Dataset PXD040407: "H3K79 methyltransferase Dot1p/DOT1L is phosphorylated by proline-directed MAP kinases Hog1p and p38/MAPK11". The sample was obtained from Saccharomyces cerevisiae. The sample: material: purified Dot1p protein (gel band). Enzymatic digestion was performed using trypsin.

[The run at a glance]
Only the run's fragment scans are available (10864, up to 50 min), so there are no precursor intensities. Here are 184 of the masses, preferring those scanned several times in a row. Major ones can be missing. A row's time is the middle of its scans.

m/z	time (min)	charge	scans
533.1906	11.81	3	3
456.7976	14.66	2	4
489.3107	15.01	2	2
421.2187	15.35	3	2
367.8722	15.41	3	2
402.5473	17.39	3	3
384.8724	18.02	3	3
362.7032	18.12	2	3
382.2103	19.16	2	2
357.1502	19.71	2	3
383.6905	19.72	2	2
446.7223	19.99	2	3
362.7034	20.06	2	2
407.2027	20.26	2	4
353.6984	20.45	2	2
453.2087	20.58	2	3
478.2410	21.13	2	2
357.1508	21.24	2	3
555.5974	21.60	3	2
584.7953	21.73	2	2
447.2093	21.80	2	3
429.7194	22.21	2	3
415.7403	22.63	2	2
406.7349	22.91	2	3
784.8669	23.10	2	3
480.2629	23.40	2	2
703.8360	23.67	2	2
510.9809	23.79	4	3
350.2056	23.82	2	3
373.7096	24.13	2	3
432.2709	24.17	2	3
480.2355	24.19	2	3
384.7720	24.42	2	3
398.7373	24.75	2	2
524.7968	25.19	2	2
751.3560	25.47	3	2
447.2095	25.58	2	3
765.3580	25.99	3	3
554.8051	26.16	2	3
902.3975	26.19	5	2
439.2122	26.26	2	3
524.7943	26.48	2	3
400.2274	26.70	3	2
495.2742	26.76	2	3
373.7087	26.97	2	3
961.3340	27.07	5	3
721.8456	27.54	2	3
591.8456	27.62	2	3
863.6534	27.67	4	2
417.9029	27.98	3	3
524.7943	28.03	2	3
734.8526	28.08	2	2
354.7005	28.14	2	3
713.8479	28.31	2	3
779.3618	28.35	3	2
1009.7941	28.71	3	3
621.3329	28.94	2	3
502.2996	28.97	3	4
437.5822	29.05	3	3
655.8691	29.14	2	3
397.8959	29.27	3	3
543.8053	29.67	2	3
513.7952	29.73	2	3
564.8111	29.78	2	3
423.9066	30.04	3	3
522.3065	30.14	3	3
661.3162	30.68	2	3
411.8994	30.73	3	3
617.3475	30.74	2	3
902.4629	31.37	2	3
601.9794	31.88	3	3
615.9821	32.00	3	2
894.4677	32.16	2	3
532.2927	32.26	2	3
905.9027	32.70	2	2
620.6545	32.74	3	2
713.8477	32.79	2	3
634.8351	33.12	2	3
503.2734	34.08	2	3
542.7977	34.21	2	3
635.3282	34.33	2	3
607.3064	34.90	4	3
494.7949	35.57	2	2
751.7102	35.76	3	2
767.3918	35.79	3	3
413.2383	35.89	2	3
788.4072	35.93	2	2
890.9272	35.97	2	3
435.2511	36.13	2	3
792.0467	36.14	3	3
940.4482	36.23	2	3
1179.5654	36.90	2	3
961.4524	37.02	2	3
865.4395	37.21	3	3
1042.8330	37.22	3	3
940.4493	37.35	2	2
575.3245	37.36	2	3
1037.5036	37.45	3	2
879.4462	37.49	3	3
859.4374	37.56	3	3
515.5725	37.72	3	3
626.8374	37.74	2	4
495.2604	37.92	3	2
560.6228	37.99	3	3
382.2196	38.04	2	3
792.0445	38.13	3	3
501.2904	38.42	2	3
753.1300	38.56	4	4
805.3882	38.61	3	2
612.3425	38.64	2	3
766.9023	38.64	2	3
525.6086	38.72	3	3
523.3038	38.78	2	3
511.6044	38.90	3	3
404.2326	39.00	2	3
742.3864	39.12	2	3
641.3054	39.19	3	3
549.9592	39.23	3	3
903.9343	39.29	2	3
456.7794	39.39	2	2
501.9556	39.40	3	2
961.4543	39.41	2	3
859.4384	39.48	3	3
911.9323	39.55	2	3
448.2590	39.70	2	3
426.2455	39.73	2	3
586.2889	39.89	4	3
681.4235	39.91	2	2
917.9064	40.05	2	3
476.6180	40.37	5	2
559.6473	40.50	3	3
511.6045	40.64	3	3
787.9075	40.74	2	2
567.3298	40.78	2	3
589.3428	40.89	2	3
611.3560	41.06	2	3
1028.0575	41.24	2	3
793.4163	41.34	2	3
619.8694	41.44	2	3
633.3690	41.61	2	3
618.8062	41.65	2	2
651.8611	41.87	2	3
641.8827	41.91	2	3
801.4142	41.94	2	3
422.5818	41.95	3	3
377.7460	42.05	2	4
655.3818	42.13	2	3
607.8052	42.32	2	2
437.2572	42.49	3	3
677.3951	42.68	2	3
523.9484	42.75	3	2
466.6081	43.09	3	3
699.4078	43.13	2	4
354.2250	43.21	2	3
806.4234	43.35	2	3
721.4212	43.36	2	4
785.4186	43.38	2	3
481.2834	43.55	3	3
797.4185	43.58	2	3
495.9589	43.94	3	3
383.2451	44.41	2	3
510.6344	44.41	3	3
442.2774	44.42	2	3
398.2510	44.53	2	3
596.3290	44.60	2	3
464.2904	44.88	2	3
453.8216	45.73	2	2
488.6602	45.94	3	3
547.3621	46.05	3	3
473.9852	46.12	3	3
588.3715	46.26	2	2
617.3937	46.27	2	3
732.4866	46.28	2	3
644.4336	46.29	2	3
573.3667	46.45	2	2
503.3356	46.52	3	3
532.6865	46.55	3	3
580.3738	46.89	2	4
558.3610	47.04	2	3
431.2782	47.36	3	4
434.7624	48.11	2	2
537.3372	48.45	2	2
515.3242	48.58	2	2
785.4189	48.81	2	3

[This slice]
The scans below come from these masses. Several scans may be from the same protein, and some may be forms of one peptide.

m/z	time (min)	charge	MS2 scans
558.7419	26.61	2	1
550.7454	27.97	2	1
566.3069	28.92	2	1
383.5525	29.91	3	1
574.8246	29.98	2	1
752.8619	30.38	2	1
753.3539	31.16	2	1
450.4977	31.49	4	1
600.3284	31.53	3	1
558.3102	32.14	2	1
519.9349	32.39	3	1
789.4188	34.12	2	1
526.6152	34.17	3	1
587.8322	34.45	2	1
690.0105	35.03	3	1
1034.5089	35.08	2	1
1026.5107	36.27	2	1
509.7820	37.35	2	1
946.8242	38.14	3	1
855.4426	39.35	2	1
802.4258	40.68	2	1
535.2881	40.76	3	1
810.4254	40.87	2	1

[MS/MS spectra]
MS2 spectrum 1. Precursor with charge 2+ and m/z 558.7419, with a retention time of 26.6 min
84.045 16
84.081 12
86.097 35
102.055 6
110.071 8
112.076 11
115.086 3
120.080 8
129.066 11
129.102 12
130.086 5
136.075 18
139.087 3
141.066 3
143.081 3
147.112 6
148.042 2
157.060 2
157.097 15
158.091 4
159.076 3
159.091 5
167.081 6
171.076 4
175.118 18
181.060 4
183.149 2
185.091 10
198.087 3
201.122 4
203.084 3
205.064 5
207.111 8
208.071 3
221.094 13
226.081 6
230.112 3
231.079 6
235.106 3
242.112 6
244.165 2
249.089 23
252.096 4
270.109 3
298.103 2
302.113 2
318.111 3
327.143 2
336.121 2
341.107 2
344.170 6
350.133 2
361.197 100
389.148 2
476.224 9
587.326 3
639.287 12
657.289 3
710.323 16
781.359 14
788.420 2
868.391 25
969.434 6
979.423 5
Candidate peptides:
1. M[Oxidation]TSAAYDWR	99%
Protein: Phospholipid:diacylglycerol acyltransferase (LRO1, P40345)
Labelled peaks: y1 at 175.12; y2 at 361.20; y3 at 476.22; y4 at 639.29; y5 at 710.32; y6 at 781.36; y7 at 868.39; y8 at 969.43; b2 at 249.09; b3 at 336.12; y1-NH3 at 158.09; y2-NH3 at 344.17; b2-CH4SO at 185.09; b2-H2O at 231.08; b3-H2O at 318.11; b4-H2O at 389.15; a2 at 221.09; internal AA-CO at 115.09; internal SA-H2O at 141.07; internal AA at 143.08; internal SA at 159.08; internal AY-CO at 207.11; internal SAA at 230.11; internal AY at 235.11; internal DW at 302.11; internal AYD at 350.13; imm(Y) at 136.08; imm(W) at 159.09

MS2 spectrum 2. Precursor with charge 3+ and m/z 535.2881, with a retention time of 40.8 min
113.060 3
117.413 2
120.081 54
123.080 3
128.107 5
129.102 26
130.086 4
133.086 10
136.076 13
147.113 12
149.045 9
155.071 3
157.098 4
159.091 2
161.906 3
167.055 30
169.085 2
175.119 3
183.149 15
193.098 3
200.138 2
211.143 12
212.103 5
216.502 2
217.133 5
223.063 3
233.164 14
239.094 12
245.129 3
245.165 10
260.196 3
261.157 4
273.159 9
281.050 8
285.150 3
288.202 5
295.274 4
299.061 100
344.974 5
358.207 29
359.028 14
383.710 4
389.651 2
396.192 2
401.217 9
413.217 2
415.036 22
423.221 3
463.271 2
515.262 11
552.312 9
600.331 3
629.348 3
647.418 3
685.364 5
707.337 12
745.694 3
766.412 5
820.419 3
Candidate peptides:
1. [Delta:H(2)C(2)]-VFQNLGVIGYEPNK	90%
Protein: Phospholipid:diacylglycerol acyltransferase (LRO1, P40345)
Labelled peaks: y1 at 147.11; y2 at 261.16; y3 at 358.21; y6 at 707.34; y7 at 820.42; b2 at 273.16; b3 at 401.22; b4 at 515.26; b6 at 685.36; y1-H2O at 129.10; y1-NH3 at 130.09; b7-H2O at 766.41; a2 at 245.17; internal QNLG at 413.22; imm(F) at 120.08; imm(Y) at 136.08

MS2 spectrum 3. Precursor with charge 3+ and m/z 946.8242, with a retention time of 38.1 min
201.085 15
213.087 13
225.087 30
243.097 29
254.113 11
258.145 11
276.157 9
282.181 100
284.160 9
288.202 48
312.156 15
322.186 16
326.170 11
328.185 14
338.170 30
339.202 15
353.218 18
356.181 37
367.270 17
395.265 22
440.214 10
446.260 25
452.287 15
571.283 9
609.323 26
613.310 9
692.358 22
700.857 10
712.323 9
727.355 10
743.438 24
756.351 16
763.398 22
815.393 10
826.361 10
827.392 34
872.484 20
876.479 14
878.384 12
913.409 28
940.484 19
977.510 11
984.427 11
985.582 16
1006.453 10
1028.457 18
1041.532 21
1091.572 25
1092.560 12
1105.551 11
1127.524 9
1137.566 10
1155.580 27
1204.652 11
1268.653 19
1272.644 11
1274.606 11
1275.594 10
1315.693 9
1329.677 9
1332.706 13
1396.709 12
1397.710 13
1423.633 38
Candidate peptides:
1. AVPALISGEM[Oxidation]KDTIQLNTLAM[Oxidation]YGLEK	99%
Protein: Phospholipid:diacylglycerol acyltransferase (LRO1, P40345)
Labelled peaks: y2 at 276.16; y4 at 446.26; y5 at 609.32; y6 at 756.35; y7 at 827.39; y8 at 940.48; y9 at 1041.53; y10 at 1155.58; y11 at 1268.65; y12 at 1396.71; y20(2+) at 1137.57; b4 at 339.20; b5 at 452.29; b13 at 1329.68; y2-H2O at 258.15; y6-CH4SO at 692.36; y7-CH4SO at 763.40; y8-CH4SO at 876.48; y10-CH4SO at 1091.57; y11-CH4SO at 1204.65; y20-CH4SO(2+) at 1105.55; internal PAL at 282.18; internal PALI at 395.27; y12+i at 1397.71

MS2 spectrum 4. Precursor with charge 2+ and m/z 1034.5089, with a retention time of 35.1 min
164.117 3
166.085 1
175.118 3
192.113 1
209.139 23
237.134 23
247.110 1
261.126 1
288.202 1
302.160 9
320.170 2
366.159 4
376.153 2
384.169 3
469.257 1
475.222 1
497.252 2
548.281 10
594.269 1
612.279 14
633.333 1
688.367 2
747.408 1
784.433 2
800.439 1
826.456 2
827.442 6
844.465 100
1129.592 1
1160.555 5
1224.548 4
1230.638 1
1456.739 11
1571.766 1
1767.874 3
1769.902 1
Candidate peptides:
1. HVM[Oxidation]LDPETGLDPPNFTLR	99%
Protein: Phospholipid:diacylglycerol acyltransferase (LRO1, P40345)
Labelled peaks: y1 at 175.12; y2 at 288.20; y6 at 747.41; y7 at 844.47; y10 at 1129.59; y11 at 1230.64; y13 at 1456.74; y14 at 1571.77; b2 at 237.13; b3 at 384.17; b4 at 497.25; b5 at 612.28; b11 at 1224.55; y5-NH3 at 633.33; y7-H2O at 826.46; y7-NH3 at 827.44; y16-CH4SO at 1767.87; b3-CH4SO at 320.17; b3-H2O at 366.16; b5-CH4SO at 548.28; b5-H2O at 594.27; b11-CH4SO at 1160.56; a2 at 209.14; a4 at 469.26; internal VM[Oxidation] at 247.11; internal M[Oxidation]L at 261.13; internal M[Oxidation]LD at 376.15; internal VM[Oxidation]LD at 475.22

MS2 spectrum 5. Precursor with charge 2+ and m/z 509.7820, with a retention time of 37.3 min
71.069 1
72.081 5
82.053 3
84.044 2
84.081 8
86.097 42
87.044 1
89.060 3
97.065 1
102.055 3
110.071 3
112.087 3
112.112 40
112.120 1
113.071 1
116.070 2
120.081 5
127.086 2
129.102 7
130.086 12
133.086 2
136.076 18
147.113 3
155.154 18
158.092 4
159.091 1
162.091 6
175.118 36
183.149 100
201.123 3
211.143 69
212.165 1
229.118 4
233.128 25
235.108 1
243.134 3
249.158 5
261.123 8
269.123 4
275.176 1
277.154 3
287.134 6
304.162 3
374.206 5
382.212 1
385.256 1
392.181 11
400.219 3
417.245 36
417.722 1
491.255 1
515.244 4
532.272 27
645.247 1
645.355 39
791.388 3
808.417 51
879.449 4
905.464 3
Candidate peptides:
1. [Delta:H(2)C(2)]-LAYLDLER	90%
Protein: Phospholipid:diacylglycerol acyltransferase (LRO1, P40345)
Labelled peaks: y1 at 175.12; y2 at 304.16; y3 at 417.25; y4 at 532.27; y5 at 645.36; y6 at 808.42; y7 at 879.45; b2 at 211.14; b3 at 374.21; y1-NH3 at 158.09; y2-NH3 at 287.13; y3-NH3 at 400.22; y4-NH3 at 515.24; y6-NH3 at 791.39; a1 at 112.11; a2 at 183.15; internal LD-CO at 201.12; internal LD at 229.12; internal AY at 235.11; internal LE at 243.13; internal YL-CO at 249.16; internal YL at 277.15; internal YLD at 392.18; imm(E-H2O) at 84.04; imm(L/I) at 86.10; imm(E) at 102.06; imm(R-NH3) at 112.09; imm(Y) at 136.08

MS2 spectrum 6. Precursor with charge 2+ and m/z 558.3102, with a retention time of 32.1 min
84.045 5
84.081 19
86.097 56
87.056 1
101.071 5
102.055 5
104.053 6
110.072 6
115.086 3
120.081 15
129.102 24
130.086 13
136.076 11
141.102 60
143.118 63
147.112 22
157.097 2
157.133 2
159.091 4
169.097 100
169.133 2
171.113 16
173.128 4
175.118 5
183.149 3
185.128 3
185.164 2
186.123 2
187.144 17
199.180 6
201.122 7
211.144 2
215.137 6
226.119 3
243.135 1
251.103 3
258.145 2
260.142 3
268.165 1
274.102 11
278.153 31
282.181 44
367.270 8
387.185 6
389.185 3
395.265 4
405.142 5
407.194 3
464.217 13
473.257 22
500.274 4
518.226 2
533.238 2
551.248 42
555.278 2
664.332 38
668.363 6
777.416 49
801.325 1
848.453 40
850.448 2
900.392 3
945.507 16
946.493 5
Candidate peptides:
1. AVPALISGEMK	99%
Protein: Phospholipid:diacylglycerol acyltransferase (LRO1, P40345)
Labelled peaks: y1 at 147.11; y2 at 278.15; y3 at 407.19; y4 at 464.22; y5 at 551.25; y6 at 664.33; y7 at 777.42; y8 at 848.45; y9 at 945.51; y9(2+) at 473.26; b2 at 171.11; b3 at 268.17; y1-H2O at 129.10; y1-NH3 at 130.09; y2-H2O at 260.14; y3-H2O at 389.19; y5-H2O at 533.24; a2 at 143.12; internal PA-CO at 141.10; internal AL-CO at 157.13; internal PA at 169.10; internal IS-CO at 173.13; internal AL at 185.13; internal IS at 201.12; internal ISG at 258.15; internal SGE at 274.10; internal PAL at 282.18; internal ISGE at 387.19; internal PALI at 395.27; internal SGEM at 405.14; imm(E-H2O) at 84.05; imm(K-NH3) at 84.08; imm(L/I) at 86.10; imm(E) at 102.06; imm(M) at 104.05

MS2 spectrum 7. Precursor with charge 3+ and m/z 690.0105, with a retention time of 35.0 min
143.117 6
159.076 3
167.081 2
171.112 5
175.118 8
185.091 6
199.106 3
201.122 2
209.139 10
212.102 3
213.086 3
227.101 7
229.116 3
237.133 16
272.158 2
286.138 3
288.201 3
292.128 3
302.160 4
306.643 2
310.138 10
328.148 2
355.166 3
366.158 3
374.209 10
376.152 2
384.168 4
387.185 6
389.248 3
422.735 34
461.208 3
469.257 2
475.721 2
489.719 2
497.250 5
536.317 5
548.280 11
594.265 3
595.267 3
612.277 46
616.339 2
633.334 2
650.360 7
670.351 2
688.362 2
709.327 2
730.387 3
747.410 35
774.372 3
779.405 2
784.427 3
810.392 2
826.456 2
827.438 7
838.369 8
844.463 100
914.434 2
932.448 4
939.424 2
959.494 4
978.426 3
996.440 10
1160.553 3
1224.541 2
Same neutral mass as scan 4, in a different charge state and at about the same time. The peaks in common include scan 4's b3, b4, b5, b11, y1, y2, y6 and y7.
Candidate peptides:
1. HVM[Oxidation]LDPETGLDPPNFTLR	99%
Protein: Phospholipid:diacylglycerol acyltransferase (LRO1, P40345)
Labelled peaks: y1 at 175.12; y2 at 288.20; y3 at 389.25; y4 at 536.32; y5 at 650.36; y6 at 747.41; y6(2+) at 374.21; y7 at 844.46; y7(2+) at 422.74; y8 at 959.49; b2 at 237.13; b3 at 384.17; b4 at 497.25; b5 at 612.28; b5(2+) at 306.64; b6 at 709.33; b6(2+) at 355.17; b7 at 838.37; b8 at 939.42; b9 at 996.44; b11 at 1224.54; y5-NH3 at 633.33; y6-NH3 at 730.39; y7-H2O at 826.46; y7-NH3 at 827.44; b3-H2O at 366.16; b5-CH4SO at 548.28; b5-H2O at 594.27; b7-CH4SO at 774.37; b8-H2O(2+) at 461.21; b9-CH4SO at 932.45; b9-H2O at 978.43; b9-H2O(2+) at 489.72; b11-CH4SO at 1160.55; a2 at 209.14; a4 at 469.26; internal GL-CO at 143.12; internal TG at 159.08; internal GL at 171.11; internal DP-CO at 185.09; internal PE-CO at 199.11; internal LD-CO at 201.12; internal PN at 212.10; internal DP at 213.09; internal PE at 227.10; internal LD at 229.12; internal TGL at 272.16; internal GLD at 286.14; internal DPP at 310.14; internal PET at 328.15; internal M[Oxidation]LD at 376.15; internal TGLD at 387.19; internal PPNFTL at 670.35

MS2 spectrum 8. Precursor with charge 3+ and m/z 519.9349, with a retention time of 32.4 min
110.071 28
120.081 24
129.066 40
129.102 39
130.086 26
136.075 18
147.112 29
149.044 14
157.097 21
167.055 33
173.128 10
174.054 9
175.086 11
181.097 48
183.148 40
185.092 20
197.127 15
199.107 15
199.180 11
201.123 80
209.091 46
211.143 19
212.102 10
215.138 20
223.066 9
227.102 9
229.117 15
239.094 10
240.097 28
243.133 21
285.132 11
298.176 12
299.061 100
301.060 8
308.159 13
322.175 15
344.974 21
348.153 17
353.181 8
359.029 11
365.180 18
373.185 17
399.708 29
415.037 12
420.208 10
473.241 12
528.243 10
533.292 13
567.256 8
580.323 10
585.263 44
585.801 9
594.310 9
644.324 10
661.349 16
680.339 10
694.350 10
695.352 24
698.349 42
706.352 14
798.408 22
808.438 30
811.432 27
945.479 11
Candidate peptides:
1. EQIELFHQLSGEK	99%
Protein: Phospholipid:diacylglycerol acyltransferase (LRO1, P40345)
Labelled peaks: y1 at 147.11; y4 at 420.21; y5 at 533.29; y6 at 661.35; y7 at 798.41; y7(2+) at 399.71; y8 at 945.48; y8(2+) at 473.24; y10(2+) at 594.31; y1-H2O at 129.10; y1-NH3 at 130.09; y6-NH3 at 644.32; y6-H2O(2+) at 322.18; b2-H2O at 240.10; b3-H2O at 353.18; imm(H) at 110.07; imm(F) at 120.08

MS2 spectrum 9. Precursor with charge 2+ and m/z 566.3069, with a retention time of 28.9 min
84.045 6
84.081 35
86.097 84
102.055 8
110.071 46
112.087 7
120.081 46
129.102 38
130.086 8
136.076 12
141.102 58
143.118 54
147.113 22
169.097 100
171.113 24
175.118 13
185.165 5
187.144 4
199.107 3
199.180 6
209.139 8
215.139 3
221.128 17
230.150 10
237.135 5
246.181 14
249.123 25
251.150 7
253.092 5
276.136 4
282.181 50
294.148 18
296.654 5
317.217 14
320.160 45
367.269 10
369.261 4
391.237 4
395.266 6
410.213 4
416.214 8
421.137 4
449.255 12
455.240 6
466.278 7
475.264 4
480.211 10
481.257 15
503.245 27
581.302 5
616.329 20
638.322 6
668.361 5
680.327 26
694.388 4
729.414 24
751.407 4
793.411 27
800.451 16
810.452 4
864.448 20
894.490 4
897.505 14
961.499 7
Relative to scan 6, this peptide measures about 15.99 Da heavier. The peaks in common include that scan's b2 and y1. Moved by the same mass: that scan's y2 to 294.15, y4 to 480.21, y6 to 680.33, y7 to 793.41, y8 to 864.45.
Candidate peptides:
1. AVPALISGEM[Oxidation]K	99%
Protein: Phospholipid:diacylglycerol acyltransferase (LRO1, P40345)
Labelled peaks: y1 at 147.11; y2 at 294.15; y4 at 480.21; y6 at 680.33; y7 at 793.41; y8 at 864.45; y9 at 961.50; y9(2+) at 481.26; b2 at 171.11; y1-H2O at 129.10; y1-NH3 at 130.09; y2-CH4SO at 230.15; y2-H2O at 276.14; y4-CH4SO at 416.21; y5-CH4SO at 503.25; y6-CH4SO at 616.33; y7-CH4SO at 729.41; y8-CH4SO at 800.45; y9-CH4SO at 897.51; y9-CH4SO(2+) at 449.26; a2 at 143.12; internal PAL at 282.18; internal PALI at 395.27; internal SGEM[Oxidation] at 421.14; imm(E-H2O) at 84.05; imm(K-NH3) at 84.08; imm(L/I) at 86.10; imm(E) at 102.06

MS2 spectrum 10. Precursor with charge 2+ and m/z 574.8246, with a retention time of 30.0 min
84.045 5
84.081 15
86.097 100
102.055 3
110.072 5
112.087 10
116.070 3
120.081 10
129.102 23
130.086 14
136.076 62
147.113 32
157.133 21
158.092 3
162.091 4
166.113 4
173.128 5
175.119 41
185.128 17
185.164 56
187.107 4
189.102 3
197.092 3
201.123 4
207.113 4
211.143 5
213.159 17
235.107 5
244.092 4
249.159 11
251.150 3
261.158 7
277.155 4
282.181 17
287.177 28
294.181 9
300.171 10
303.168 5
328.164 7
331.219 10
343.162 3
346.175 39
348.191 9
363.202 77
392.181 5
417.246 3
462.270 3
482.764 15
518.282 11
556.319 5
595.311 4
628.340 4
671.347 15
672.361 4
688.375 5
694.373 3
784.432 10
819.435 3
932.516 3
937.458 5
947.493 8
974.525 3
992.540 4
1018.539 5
Candidate peptides:
1. LAYLDLERR	99%
Protein: Phospholipid:diacylglycerol acyltransferase (LRO1, P40345)
Labelled peaks: y1 at 175.12; y2 at 331.22; y4(2+) at 287.18; y5 at 688.38; y7(2+) at 482.76; y8(2+) at 518.28; b2 at 185.13; b3 at 348.19; b8 at 974.53; y1-NH3 at 158.09; y4-NH3 at 556.32; y5-NH3 at 671.35; y6-NH3 at 784.43; y7-NH3 at 947.49; y8-NH3 at 1018.54; a2 at 157.13; internal AY-CO at 207.11; internal AY at 235.11; internal YL-CO at 249.16; internal YL at 277.16; internal YLD at 392.18; imm(E-H2O) at 84.05; imm(L/I) at 86.10; imm(E) at 102.06; imm(R-NH3) at 112.09; imm(Y) at 136.08

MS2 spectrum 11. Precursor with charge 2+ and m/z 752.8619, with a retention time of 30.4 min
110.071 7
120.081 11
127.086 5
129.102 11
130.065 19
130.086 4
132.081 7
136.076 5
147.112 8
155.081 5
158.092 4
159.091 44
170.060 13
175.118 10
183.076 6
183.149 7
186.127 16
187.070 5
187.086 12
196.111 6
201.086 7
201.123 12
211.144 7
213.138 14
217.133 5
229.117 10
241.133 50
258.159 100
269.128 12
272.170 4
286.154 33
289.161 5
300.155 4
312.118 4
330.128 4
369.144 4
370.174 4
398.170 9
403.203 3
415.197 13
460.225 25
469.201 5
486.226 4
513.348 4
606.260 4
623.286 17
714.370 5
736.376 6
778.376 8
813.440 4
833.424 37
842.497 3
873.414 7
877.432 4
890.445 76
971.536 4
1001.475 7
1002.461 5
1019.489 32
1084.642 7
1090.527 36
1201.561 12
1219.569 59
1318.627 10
Candidate peptides:
1. WVEAEGPLYGNGGR	99%
Protein: Phospholipid:diacylglycerol acyltransferase (LRO1, P40345)
Labelled peaks: y1 at 175.12; y3 at 289.16; y4 at 403.20; y5 at 460.23; y6 at 623.29; y7 at 736.38; y8 at 833.42; y9 at 890.45; y10 at 1019.49; y11 at 1090.53; y12 at 1219.57; y13 at 1318.63; b2 at 286.15; b3 at 415.20; y1-NH3 at 158.09; y6-NH3 at 606.26; y9-NH3 at 873.41; y10-H2O at 1001.48; y10-NH3 at 1002.46; y12-H2O at 1201.56; a2 at 258.16; internal GP-CO at 127.09; internal GP at 155.08; internal EA-H2O at 183.08; internal PL-CO at 183.15; internal EG at 187.07; internal EA at 201.09; internal VE-CO at 201.12; internal PL at 211.14; internal VE at 229.12; internal VEA at 300.16; internal EAE-H2O at 312.12; internal EAE at 330.13; imm(Y) at 136.08; imm(W) at 159.09

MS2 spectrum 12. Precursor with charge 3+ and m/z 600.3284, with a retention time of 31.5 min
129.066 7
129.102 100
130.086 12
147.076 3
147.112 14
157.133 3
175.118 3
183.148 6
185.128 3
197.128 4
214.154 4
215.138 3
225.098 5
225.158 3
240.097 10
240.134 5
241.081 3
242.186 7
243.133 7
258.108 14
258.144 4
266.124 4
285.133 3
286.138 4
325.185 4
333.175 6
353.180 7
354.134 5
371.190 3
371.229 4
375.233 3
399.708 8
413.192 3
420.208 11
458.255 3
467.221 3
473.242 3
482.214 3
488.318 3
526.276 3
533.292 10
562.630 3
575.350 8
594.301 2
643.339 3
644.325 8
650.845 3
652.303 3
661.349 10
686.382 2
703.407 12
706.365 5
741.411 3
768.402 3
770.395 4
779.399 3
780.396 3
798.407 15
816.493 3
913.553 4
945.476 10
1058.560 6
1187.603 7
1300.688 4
Relative to scan 8, this peptide measures about 241.18 Da heavier. The peaks in common include that scan's y4, y5, y6, y7, y7(2+), y8, y8(2+) and y10(2+).
Candidate peptides:
1. LKEQIELFHQLSGEK	99%
Protein: Phospholipid:diacylglycerol acyltransferase (LRO1, P40345)
Labelled peaks: y1 at 147.11; y3 at 333.18; y4 at 420.21; y5 at 533.29; y6 at 661.35; y7 at 798.41; y7(2+) at 399.71; y8 at 945.48; y8(2+) at 473.24; y9 at 1058.56; y10 at 1187.60; y10(2+) at 594.30; y11 at 1300.69; y11(2+) at 650.85; y13(2+) at 779.40; y14(3+) at 562.63; b2 at 242.19; b3 at 371.23; b6 at 741.41; y1-H2O at 129.10; y1-NH3 at 130.09; y2-H2O at 258.14; y6-H2O at 643.34; y6-NH3 at 644.33; y7-H2O at 780.40; y12-NH3(2+) at 706.37; y13-H2O(2+) at 770.40; b2-NH3 at 225.16; internal EQI-H2O at 353.18; internal EQI at 371.19; internal FHQ at 413.19; internal LFHQ at 526.28

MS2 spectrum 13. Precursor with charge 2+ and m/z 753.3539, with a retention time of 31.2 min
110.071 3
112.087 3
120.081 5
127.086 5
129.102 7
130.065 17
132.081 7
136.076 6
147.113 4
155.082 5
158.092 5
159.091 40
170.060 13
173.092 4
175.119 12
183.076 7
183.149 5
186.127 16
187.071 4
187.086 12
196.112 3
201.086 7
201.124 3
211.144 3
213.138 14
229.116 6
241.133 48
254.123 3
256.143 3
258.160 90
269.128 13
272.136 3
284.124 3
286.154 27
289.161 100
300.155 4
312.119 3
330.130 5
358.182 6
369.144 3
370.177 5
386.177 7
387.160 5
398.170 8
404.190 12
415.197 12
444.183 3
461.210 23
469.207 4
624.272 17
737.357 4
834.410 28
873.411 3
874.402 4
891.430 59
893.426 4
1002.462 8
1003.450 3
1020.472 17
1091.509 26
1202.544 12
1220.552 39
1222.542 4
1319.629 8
Relative to scan 11, the neutral mass is about 0.98 Da heavier. Recurring here: scan 11's b2, b3, y1 and y3. Shifted by that mass: scan 11's y4 to 404.19, y5 to 461.21, y6 to 624.27, y7 to 737.36, y8 to 834.41.
Candidate peptides:
1. WVEAEGPLYGN[Deamidated]GGR	99%
Protein: Phospholipid:diacylglycerol acyltransferase (LRO1, P40345)
Labelled peaks: y1 at 175.12; y3 at 289.16; y4 at 404.19; y5 at 461.21; y6 at 624.27; y7 at 737.36; y8 at 834.41; y9 at 891.43; y10 at 1020.47; y11 at 1091.51; y12 at 1220.55; y13 at 1319.63; b2 at 286.15; b3 at 415.20; y1-NH3 at 158.09; y3-NH3 at 272.14; y4-H2O at 386.18; y4-NH3 at 387.16; y5-NH3 at 444.18; y9-NH3 at 874.40; y10-H2O at 1002.46; y10-NH3 at 1003.45; y12-H2O at 1202.54; a2 at 258.16; internal GP-CO at 127.09; internal GP at 155.08; internal EA-CO at 173.09; internal EA-H2O at 183.08; internal PL-CO at 183.15; internal EG at 187.07; internal EA at 201.09; internal VE-CO at 201.12; internal PL at 211.14; internal VE at 229.12; internal EGP at 284.12; internal VEA at 300.16; internal EAE-H2O at 312.12; internal EAE at 330.13; imm(R-NH3) at 112.09; imm(Y) at 136.08; imm(W) at 159.09

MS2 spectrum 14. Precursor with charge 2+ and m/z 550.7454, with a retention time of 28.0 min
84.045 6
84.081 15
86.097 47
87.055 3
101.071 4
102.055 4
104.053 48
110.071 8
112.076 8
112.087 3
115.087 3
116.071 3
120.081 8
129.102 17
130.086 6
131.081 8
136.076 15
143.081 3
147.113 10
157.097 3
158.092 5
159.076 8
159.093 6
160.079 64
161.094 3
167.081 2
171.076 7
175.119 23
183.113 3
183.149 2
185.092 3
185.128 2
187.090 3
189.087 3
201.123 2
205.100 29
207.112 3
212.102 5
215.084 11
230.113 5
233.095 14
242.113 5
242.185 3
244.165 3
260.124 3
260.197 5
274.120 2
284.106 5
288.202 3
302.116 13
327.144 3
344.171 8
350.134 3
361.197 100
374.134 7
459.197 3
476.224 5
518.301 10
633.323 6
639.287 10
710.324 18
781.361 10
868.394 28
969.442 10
Against scan 1, the neutral mass is about 15.99 Da lighter. The peaks in common include scan 1's y1, y2, y3, y4, y5, y6, y7 and y8. Moved by the same mass: that scan's b2 to 233.10.
Candidate peptides:
1. MTSAAYDWR	99%
Protein: Phospholipid:diacylglycerol acyltransferase (LRO1, P40345)
Labelled peaks: y1 at 175.12; y2 at 361.20; y3 at 476.22; y4 at 639.29; y5 at 710.32; y6 at 781.36; y7 at 868.39; y8 at 969.44; b2 at 233.10; y1-NH3 at 158.09; y2-NH3 at 344.17; y3-NH3 at 459.20; b2-H2O at 215.08; b3-H2O at 302.12; a2 at 205.10; internal AA-CO at 115.09; internal SA-CO at 131.08; internal AA at 143.08; internal SA at 159.08; internal TS-H2O at 171.08; internal TS at 189.09; internal SAA-H2O at 212.10; internal SAA at 230.11; internal TSA-H2O at 242.11; internal TSA at 260.12; internal AYD at 350.13; imm(M) at 104.05; imm(R-NH3) at 112.09; imm(Y) at 136.08; imm(W) at 159.09

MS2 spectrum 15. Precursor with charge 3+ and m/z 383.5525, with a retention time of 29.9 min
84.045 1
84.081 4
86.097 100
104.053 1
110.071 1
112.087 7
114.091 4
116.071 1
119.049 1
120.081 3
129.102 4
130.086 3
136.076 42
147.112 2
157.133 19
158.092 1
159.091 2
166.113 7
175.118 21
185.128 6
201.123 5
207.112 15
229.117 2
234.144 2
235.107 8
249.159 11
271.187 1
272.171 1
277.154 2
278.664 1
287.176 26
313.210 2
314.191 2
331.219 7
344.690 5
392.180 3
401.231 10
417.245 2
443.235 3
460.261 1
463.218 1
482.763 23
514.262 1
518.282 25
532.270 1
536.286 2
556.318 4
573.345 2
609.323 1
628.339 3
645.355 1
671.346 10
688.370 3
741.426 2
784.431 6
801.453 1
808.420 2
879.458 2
Same neutral mass as scan 10, in a different charge state and at about the same time. Recurring here: that scan's b2, y1, y2, y4(2+), y5, y7(2+) and y8(2+).
Candidate peptides:
1. LAYLDLERR	99%
Protein: Phospholipid:diacylglycerol acyltransferase (LRO1, P40345)
Labelled peaks: y1 at 175.12; y2 at 331.22; y2(2+) at 166.11; y3 at 460.26; y4 at 573.35; y4(2+) at 287.18; y5 at 688.37; y5(2+) at 344.69; y6 at 801.45; y6(2+) at 401.23; y7(2+) at 482.76; y8(2+) at 518.28; b2 at 185.13; y1-NH3 at 158.09; y2-H2O at 313.21; y2-NH3 at 314.19; y3-NH3 at 443.24; y4-NH3 at 556.32; y4-NH3(2+) at 278.66; y5-NH3 at 671.35; y6-NH3 at 784.43; a2 at 157.13; internal LD-CO at 201.12; internal AY-CO at 207.11; internal LD at 229.12; internal AY at 235.11; internal YL-CO at 249.16; internal YL at 277.15; internal YLD at 392.18; internal AYLD at 463.22; internal DLER at 514.26; imm(E-H2O) at 84.05; imm(L/I) at 86.10; imm(R-NH3) at 112.09; imm(Y) at 136.08

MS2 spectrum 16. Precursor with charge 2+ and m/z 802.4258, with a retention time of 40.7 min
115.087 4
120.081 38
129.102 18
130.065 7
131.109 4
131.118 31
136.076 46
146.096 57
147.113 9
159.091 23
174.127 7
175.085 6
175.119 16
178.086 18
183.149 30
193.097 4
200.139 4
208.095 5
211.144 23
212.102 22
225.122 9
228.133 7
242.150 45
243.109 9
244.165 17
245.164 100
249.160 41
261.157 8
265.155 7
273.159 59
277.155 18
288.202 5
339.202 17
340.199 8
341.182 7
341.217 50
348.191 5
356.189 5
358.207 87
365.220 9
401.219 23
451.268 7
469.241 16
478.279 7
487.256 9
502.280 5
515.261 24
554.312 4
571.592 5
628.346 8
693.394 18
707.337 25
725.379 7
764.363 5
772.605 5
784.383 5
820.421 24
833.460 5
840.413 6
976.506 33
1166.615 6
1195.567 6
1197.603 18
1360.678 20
Same neutral mass as scan 2, at another charge and at about the same time. The peaks in common include scan 2's b2, b3, b4, y1, y2, y3, y6 and y7.
Candidate peptides:
1. [Delta:H(2)C(2)]-VFQNLGVIGYEPNK	90%
Protein: Phospholipid:diacylglycerol acyltransferase (LRO1, P40345)
Labelled peaks: y1 at 147.11; y2 at 261.16; y3 at 358.21; y4 at 487.26; y6 at 707.34; y7 at 820.42; y9 at 976.51; b2 at 273.16; b3 at 401.22; b4 at 515.26; b5 at 628.35; y1-H2O at 129.10; y3-H2O at 340.20; y3-NH3 at 341.18; y4-H2O at 469.24; a2 at 245.16; internal NL-CO at 200.14; internal PN at 212.10; internal NL at 228.13; internal QN at 243.11; imm(F) at 120.08; imm(Y) at 136.08

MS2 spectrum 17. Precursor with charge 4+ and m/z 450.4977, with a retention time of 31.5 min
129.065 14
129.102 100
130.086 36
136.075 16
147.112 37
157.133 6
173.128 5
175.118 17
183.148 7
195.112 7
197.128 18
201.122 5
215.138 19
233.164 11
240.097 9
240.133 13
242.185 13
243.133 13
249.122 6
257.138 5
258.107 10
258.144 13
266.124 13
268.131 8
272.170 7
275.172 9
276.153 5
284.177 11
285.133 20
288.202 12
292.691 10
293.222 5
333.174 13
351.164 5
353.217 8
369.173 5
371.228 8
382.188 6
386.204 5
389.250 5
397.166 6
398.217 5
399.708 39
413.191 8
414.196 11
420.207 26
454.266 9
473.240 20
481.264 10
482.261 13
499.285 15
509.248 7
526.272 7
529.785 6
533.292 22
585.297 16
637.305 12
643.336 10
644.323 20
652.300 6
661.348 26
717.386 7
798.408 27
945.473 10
The same neutral mass as scan 12, in a different charge state and at about the same time. The peaks in common include scan 12's y3, y4, y5, y6, y7, y7(2+), y8 and y8(2+).
Candidate peptides:
1. LKEQIELFHQLSGEK	99%
Protein: Phospholipid:diacylglycerol acyltransferase (LRO1, P40345)
Labelled peaks: y1 at 147.11; y2 at 276.15; y3 at 333.17; y4 at 420.21; y5 at 533.29; y6 at 661.35; y7 at 798.41; y7(2+) at 399.71; y8 at 945.47; y8(2+) at 473.24; y9(2+) at 529.79; b2 at 242.19; b3 at 371.23; b4 at 499.29; y1-H2O at 129.10; y1-NH3 at 130.09; y2-H2O at 258.14; y6-H2O at 643.34; y6-NH3 at 644.32; y10-H2O(2+) at 585.30; b3-H2O at 353.22; b4-NH3 at 482.26; internal LS-CO at 173.13; internal LS at 201.12; internal IE-CO at 215.14; internal EQ-H2O at 240.10; internal IE at 243.13; internal FH-CO at 257.14; internal EQ at 258.11; internal HQ at 266.12; internal FH at 285.13; internal KEQ at 386.20; internal LFH at 398.22; internal FHQ at 413.19; internal LFHQ at 526.27

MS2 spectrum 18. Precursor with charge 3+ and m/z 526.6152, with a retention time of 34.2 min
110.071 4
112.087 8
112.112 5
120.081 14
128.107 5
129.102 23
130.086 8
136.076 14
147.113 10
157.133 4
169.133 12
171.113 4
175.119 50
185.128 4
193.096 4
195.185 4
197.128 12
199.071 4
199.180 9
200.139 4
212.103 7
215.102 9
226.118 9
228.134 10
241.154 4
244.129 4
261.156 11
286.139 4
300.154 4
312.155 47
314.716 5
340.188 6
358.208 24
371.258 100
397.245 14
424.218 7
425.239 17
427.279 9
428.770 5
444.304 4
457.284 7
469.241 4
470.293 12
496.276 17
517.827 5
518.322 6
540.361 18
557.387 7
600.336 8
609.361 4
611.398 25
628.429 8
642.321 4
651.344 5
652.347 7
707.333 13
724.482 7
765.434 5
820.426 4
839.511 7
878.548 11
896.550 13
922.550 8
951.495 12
Against scan 16, this peptide measures about 26.01 Da lighter. Recurring here: scan 16's y1, y2, y3, y6 and y7.
Candidate peptides:
1. VFQNLGVIGYEPNK	90%
Protein: Phospholipid:diacylglycerol acyltransferase (LRO1, P40345)
Labelled peaks: y1 at 147.11; y2 at 261.16; y3 at 358.21; y4(2+) at 244.13; y6 at 707.33; y7 at 820.43; y1-H2O at 129.10; y1-NH3 at 130.09; y4-H2O at 469.24; b6-NH3 at 642.32; imm(F) at 120.08; imm(Y) at 136.08

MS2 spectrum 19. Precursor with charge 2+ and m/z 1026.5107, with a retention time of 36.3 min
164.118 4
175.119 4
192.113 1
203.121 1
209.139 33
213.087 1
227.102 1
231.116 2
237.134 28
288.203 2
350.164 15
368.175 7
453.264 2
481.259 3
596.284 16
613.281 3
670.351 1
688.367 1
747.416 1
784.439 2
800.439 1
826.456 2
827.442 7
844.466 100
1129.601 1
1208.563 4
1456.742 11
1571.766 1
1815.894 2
Relative to scan 4, this peptide measures about 16.00 Da lighter. Recurring here: that scan's b2, y1, y2, y6, y7, y10, y13 and y14. Moved by the same mass: that scan's b3 to 368.18, b4 to 481.26, b5 to 596.28, b11 to 1208.56.
Candidate peptides:
1. HVMLDPETGLDPPNFTLR	99%
Protein: Phospholipid:diacylglycerol acyltransferase (LRO1, P40345)
Labelled peaks: y1 at 175.12; y2 at 288.20; y6 at 747.42; y7 at 844.47; y10 at 1129.60; y13 at 1456.74; y14 at 1571.77; y16 at 1815.89; b2 at 237.13; b3 at 368.18; b4 at 481.26; b5 at 596.28; b11 at 1208.56; y7-H2O at 826.46; y7-NH3 at 827.44; b3-H2O at 350.16; a2 at 209.14; a4 at 453.26; internal VM-CO at 203.12; internal DP at 213.09; internal PE at 227.10; internal VM at 231.12; internal PETGLD at 613.28; internal PPNFTL at 670.35

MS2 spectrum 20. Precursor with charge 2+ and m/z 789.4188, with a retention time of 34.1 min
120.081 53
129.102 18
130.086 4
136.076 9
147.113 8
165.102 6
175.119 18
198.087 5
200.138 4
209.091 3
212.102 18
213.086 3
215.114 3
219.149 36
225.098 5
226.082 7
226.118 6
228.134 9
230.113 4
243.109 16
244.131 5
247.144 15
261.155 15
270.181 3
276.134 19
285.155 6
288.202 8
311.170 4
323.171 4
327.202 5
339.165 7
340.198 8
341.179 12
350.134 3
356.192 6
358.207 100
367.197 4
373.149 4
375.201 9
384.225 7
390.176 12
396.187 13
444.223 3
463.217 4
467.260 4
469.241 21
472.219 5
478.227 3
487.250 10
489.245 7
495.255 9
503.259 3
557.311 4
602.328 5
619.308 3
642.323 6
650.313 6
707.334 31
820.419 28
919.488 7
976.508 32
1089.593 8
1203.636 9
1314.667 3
The same neutral mass as scan 18, at another charge and at about the same time. Shared peaks include that scan's y1, y2, y3, y6 and y7.
Candidate peptides:
1. VFQNLGVIGYEPNK	99%
Protein: Phospholipid:diacylglycerol acyltransferase (LRO1, P40345)
Labelled peaks: y1 at 147.11; y2 at 261.16; y3 at 358.21; y4 at 487.25; y5 at 650.31; y6 at 707.33; y7 at 820.42; y8 at 919.49; y9 at 976.51; y10 at 1089.59; y11 at 1203.64; b2 at 247.14; b3 at 375.20; b4 at 489.25; b5 at 602.33; y1-H2O at 129.10; y1-NH3 at 130.09; y2-NH3 at 244.13; y3-H2O at 340.20; y3-NH3 at 341.18; y4-H2O at 469.24; y12-NH3 at 1314.67; b4-NH3 at 472.22; b6-NH3 at 642.32; a2 at 219.15; internal NL-CO at 200.14; internal PN at 212.10; internal QN-CO at 215.11; internal NL at 228.13; internal QN at 243.11; internal LGV at 270.18; internal FQ at 276.13; internal NLG at 285.16; internal GVIG at 327.20; internal GYE at 350.13; internal QNL at 356.19; internal NLGV at 384.23; internal FQN at 390.18; internal IGYE at 463.22; internal FQNL at 503.26; imm(F) at 120.08; imm(Y) at 136.08

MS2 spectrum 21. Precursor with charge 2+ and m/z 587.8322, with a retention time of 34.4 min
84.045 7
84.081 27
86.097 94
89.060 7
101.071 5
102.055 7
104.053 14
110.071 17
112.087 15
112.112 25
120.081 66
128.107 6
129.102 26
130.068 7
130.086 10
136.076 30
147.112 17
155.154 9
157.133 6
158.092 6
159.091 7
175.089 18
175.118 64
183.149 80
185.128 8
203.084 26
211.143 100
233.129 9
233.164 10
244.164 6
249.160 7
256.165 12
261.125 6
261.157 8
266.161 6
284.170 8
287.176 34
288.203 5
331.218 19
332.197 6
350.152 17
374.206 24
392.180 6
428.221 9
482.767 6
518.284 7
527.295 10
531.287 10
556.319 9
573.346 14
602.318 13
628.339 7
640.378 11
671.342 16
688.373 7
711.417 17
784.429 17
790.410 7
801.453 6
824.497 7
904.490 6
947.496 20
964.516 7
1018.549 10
Compared with scan 15, the neutral mass is about 26.01 Da heavier. The peaks in common include that scan's y1, y2, y4, y4(2+), y5, y6, y7(2+) and y8(2+). Shifted by that mass: scan 15's b2 to 211.14.
Candidate peptides:
1. [Delta:H(2)C(2)]-LAYLDLERR	90%
Protein: Phospholipid:diacylglycerol acyltransferase (LRO1, P40345)
Labelled peaks: y1 at 175.12; y2 at 331.22; y4 at 573.35; y4(2+) at 287.18; y5 at 688.37; y6 at 801.45; y7 at 964.52; y7(2+) at 482.77; y8(2+) at 518.28; b2 at 211.14; b3 at 374.21; b5 at 602.32; y1-NH3 at 158.09; y4-NH3 at 556.32; y5-NH3 at 671.34; y6-NH3 at 784.43; y7-NH3 at 947.50; a1 at 112.11; a2 at 183.15; internal YLD at 392.18; imm(E-H2O) at 84.05; imm(L/I) at 86.10; imm(E) at 102.06; imm(R-NH3) at 112.09; imm(Y) at 136.08

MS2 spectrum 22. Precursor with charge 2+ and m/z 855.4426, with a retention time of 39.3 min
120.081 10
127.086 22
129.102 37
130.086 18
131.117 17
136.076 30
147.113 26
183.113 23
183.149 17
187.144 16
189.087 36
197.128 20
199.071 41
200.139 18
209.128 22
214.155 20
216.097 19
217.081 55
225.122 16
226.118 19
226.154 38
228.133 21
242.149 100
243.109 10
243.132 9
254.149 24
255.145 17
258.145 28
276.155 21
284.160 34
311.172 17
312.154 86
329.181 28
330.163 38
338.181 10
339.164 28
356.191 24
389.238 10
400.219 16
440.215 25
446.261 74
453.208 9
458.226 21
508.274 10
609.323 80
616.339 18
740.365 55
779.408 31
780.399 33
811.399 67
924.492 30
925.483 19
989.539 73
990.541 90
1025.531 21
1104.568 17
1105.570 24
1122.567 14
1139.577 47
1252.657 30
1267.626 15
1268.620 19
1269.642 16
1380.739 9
Relative to scan 3, this peptide measures about 1128.58 Da lighter. Recurring here: scan 3's y2, y4 and y5.
Candidate peptides:
1. DTIQLNTLAMYGLEK	99%
Protein: Phospholipid:diacylglycerol acyltransferase (LRO1, P40345)
Labelled peaks: y1 at 147.11; y2 at 276.16; y3 at 389.24; y4 at 446.26; y5 at 609.32; y6 at 740.37; y7 at 811.40; y8 at 924.49; y9 at 1025.53; y10 at 1139.58; y11 at 1252.66; b2 at 217.08; b3 at 330.16; b4 at 458.23; y1-H2O at 129.10; y1-NH3 at 130.09; y2-H2O at 258.15; b2-H2O at 199.07; b3-H2O at 312.15; b4-H2O at 440.22; a2 at 189.09; internal LN-CO at 200.14; internal IQ-CO at 214.16; internal NT at 216.10; internal LE-H2O at 225.12; internal LN at 228.13; internal IQ at 242.15; internal LE at 243.13; internal LNT-H2O at 311.17; internal LNT at 329.18; internal QLN at 356.19; internal NTLA at 400.22; imm(Y) at 136.08

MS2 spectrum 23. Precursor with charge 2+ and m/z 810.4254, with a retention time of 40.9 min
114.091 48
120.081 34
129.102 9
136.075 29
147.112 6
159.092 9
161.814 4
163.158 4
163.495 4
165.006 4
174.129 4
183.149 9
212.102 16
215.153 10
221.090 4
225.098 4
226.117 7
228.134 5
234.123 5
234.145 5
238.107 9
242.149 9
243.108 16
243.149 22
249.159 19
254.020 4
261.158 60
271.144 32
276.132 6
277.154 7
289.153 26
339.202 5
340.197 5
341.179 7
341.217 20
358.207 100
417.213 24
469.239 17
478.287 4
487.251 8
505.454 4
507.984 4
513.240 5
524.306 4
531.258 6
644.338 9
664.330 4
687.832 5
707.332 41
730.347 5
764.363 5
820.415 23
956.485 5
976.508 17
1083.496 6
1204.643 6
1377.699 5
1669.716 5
Relative to scan 18, the neutral mass is about 42.01 Da heavier. The peaks in common include scan 18's y1, y2, y3, y6 and y7.
Candidate peptides:
1. [Acetyl]-VFQNLGVIGYEPNK	85%
Protein: Phospholipid:diacylglycerol acyltransferase (LRO1, P40345)
Labelled peaks: y1 at 147.11; y2 at 261.16; y3 at 358.21; y4 at 487.25; y6 at 707.33; y7 at 820.42; y9 at 976.51; b2 at 289.15; b3 at 417.21; b4 at 531.26; b5 at 644.34; y1-H2O at 129.10; y3-H2O at 340.20; y3-NH3 at 341.18; y4-H2O at 469.24; b2-H2O at 271.14; b4-H2O at 513.24; a1 at 114.09; internal PN at 212.10; internal GY at 221.09; internal NL at 228.13; internal QN at 243.11; internal FQ at 276.13; imm(F) at 120.08; imm(Y) at 136.08

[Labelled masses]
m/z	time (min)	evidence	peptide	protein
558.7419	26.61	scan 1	M[Oxidation]TSAAYDWR	LRO1
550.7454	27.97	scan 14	MTSAAYDWR	LRO1
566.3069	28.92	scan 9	AVPALISGEM[Oxidation]K	LRO1
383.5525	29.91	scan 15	LAYLDLERR	LRO1
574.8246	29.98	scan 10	LAYLDLERR	LRO1
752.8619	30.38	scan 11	WVEAEGPLYGNGGR	LRO1
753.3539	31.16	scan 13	WVEAEGPLYGN[Deamidated]GGR	LRO1
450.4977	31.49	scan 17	LKEQIELFHQLSGEK	LRO1
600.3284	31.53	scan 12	LKEQIELFHQLSGEK	LRO1
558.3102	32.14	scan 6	AVPALISGEMK	LRO1
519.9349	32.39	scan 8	EQIELFHQLSGEK	LRO1
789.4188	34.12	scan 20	VFQNLGVIGYEPNK	LRO1
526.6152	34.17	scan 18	VFQNLGVIGYEPNK	LRO1
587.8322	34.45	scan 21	[Delta:H(2)C(2)]-LAYLDLERR	LRO1
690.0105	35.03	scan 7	HVM[Oxidation]LDPETGLDPPNFTLR	LRO1
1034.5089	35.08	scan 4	HVM[Oxidation]LDPETGLDPPNFTLR	LRO1
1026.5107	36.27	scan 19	HVMLDPETGLDPPNFTLR	LRO1
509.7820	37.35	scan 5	[Delta:H(2)C(2)]-LAYLDLER	LRO1
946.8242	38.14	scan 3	AVPALISGEM[Oxidation]KDTIQLNTLAM[Oxidation]YGLEK	LRO1
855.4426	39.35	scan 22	DTIQLNTLAMYGLEK	LRO1
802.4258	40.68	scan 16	[Delta:H(2)C(2)]-VFQNLGVIGYEPNK	LRO1
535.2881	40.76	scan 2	[Delta:H(2)C(2)]-VFQNLGVIGYEPNK	LRO1
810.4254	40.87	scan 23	[Acetyl]-VFQNLGVIGYEPNK	LRO1

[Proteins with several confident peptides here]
- Scans 1, 2, 3, 4, 5, 6, 7, 8, 9, 10, 11, 12, 13, 14, 15, 16, 17, 18, 19, 20, 21, 22 and 23: 11 peptides of Phospholipid:diacylglycerol acyltransferase (LRO1, P40345). These scans cover residues 227-244, 265-296, 303-317, 336-349 and 372-397 of its 661 residues.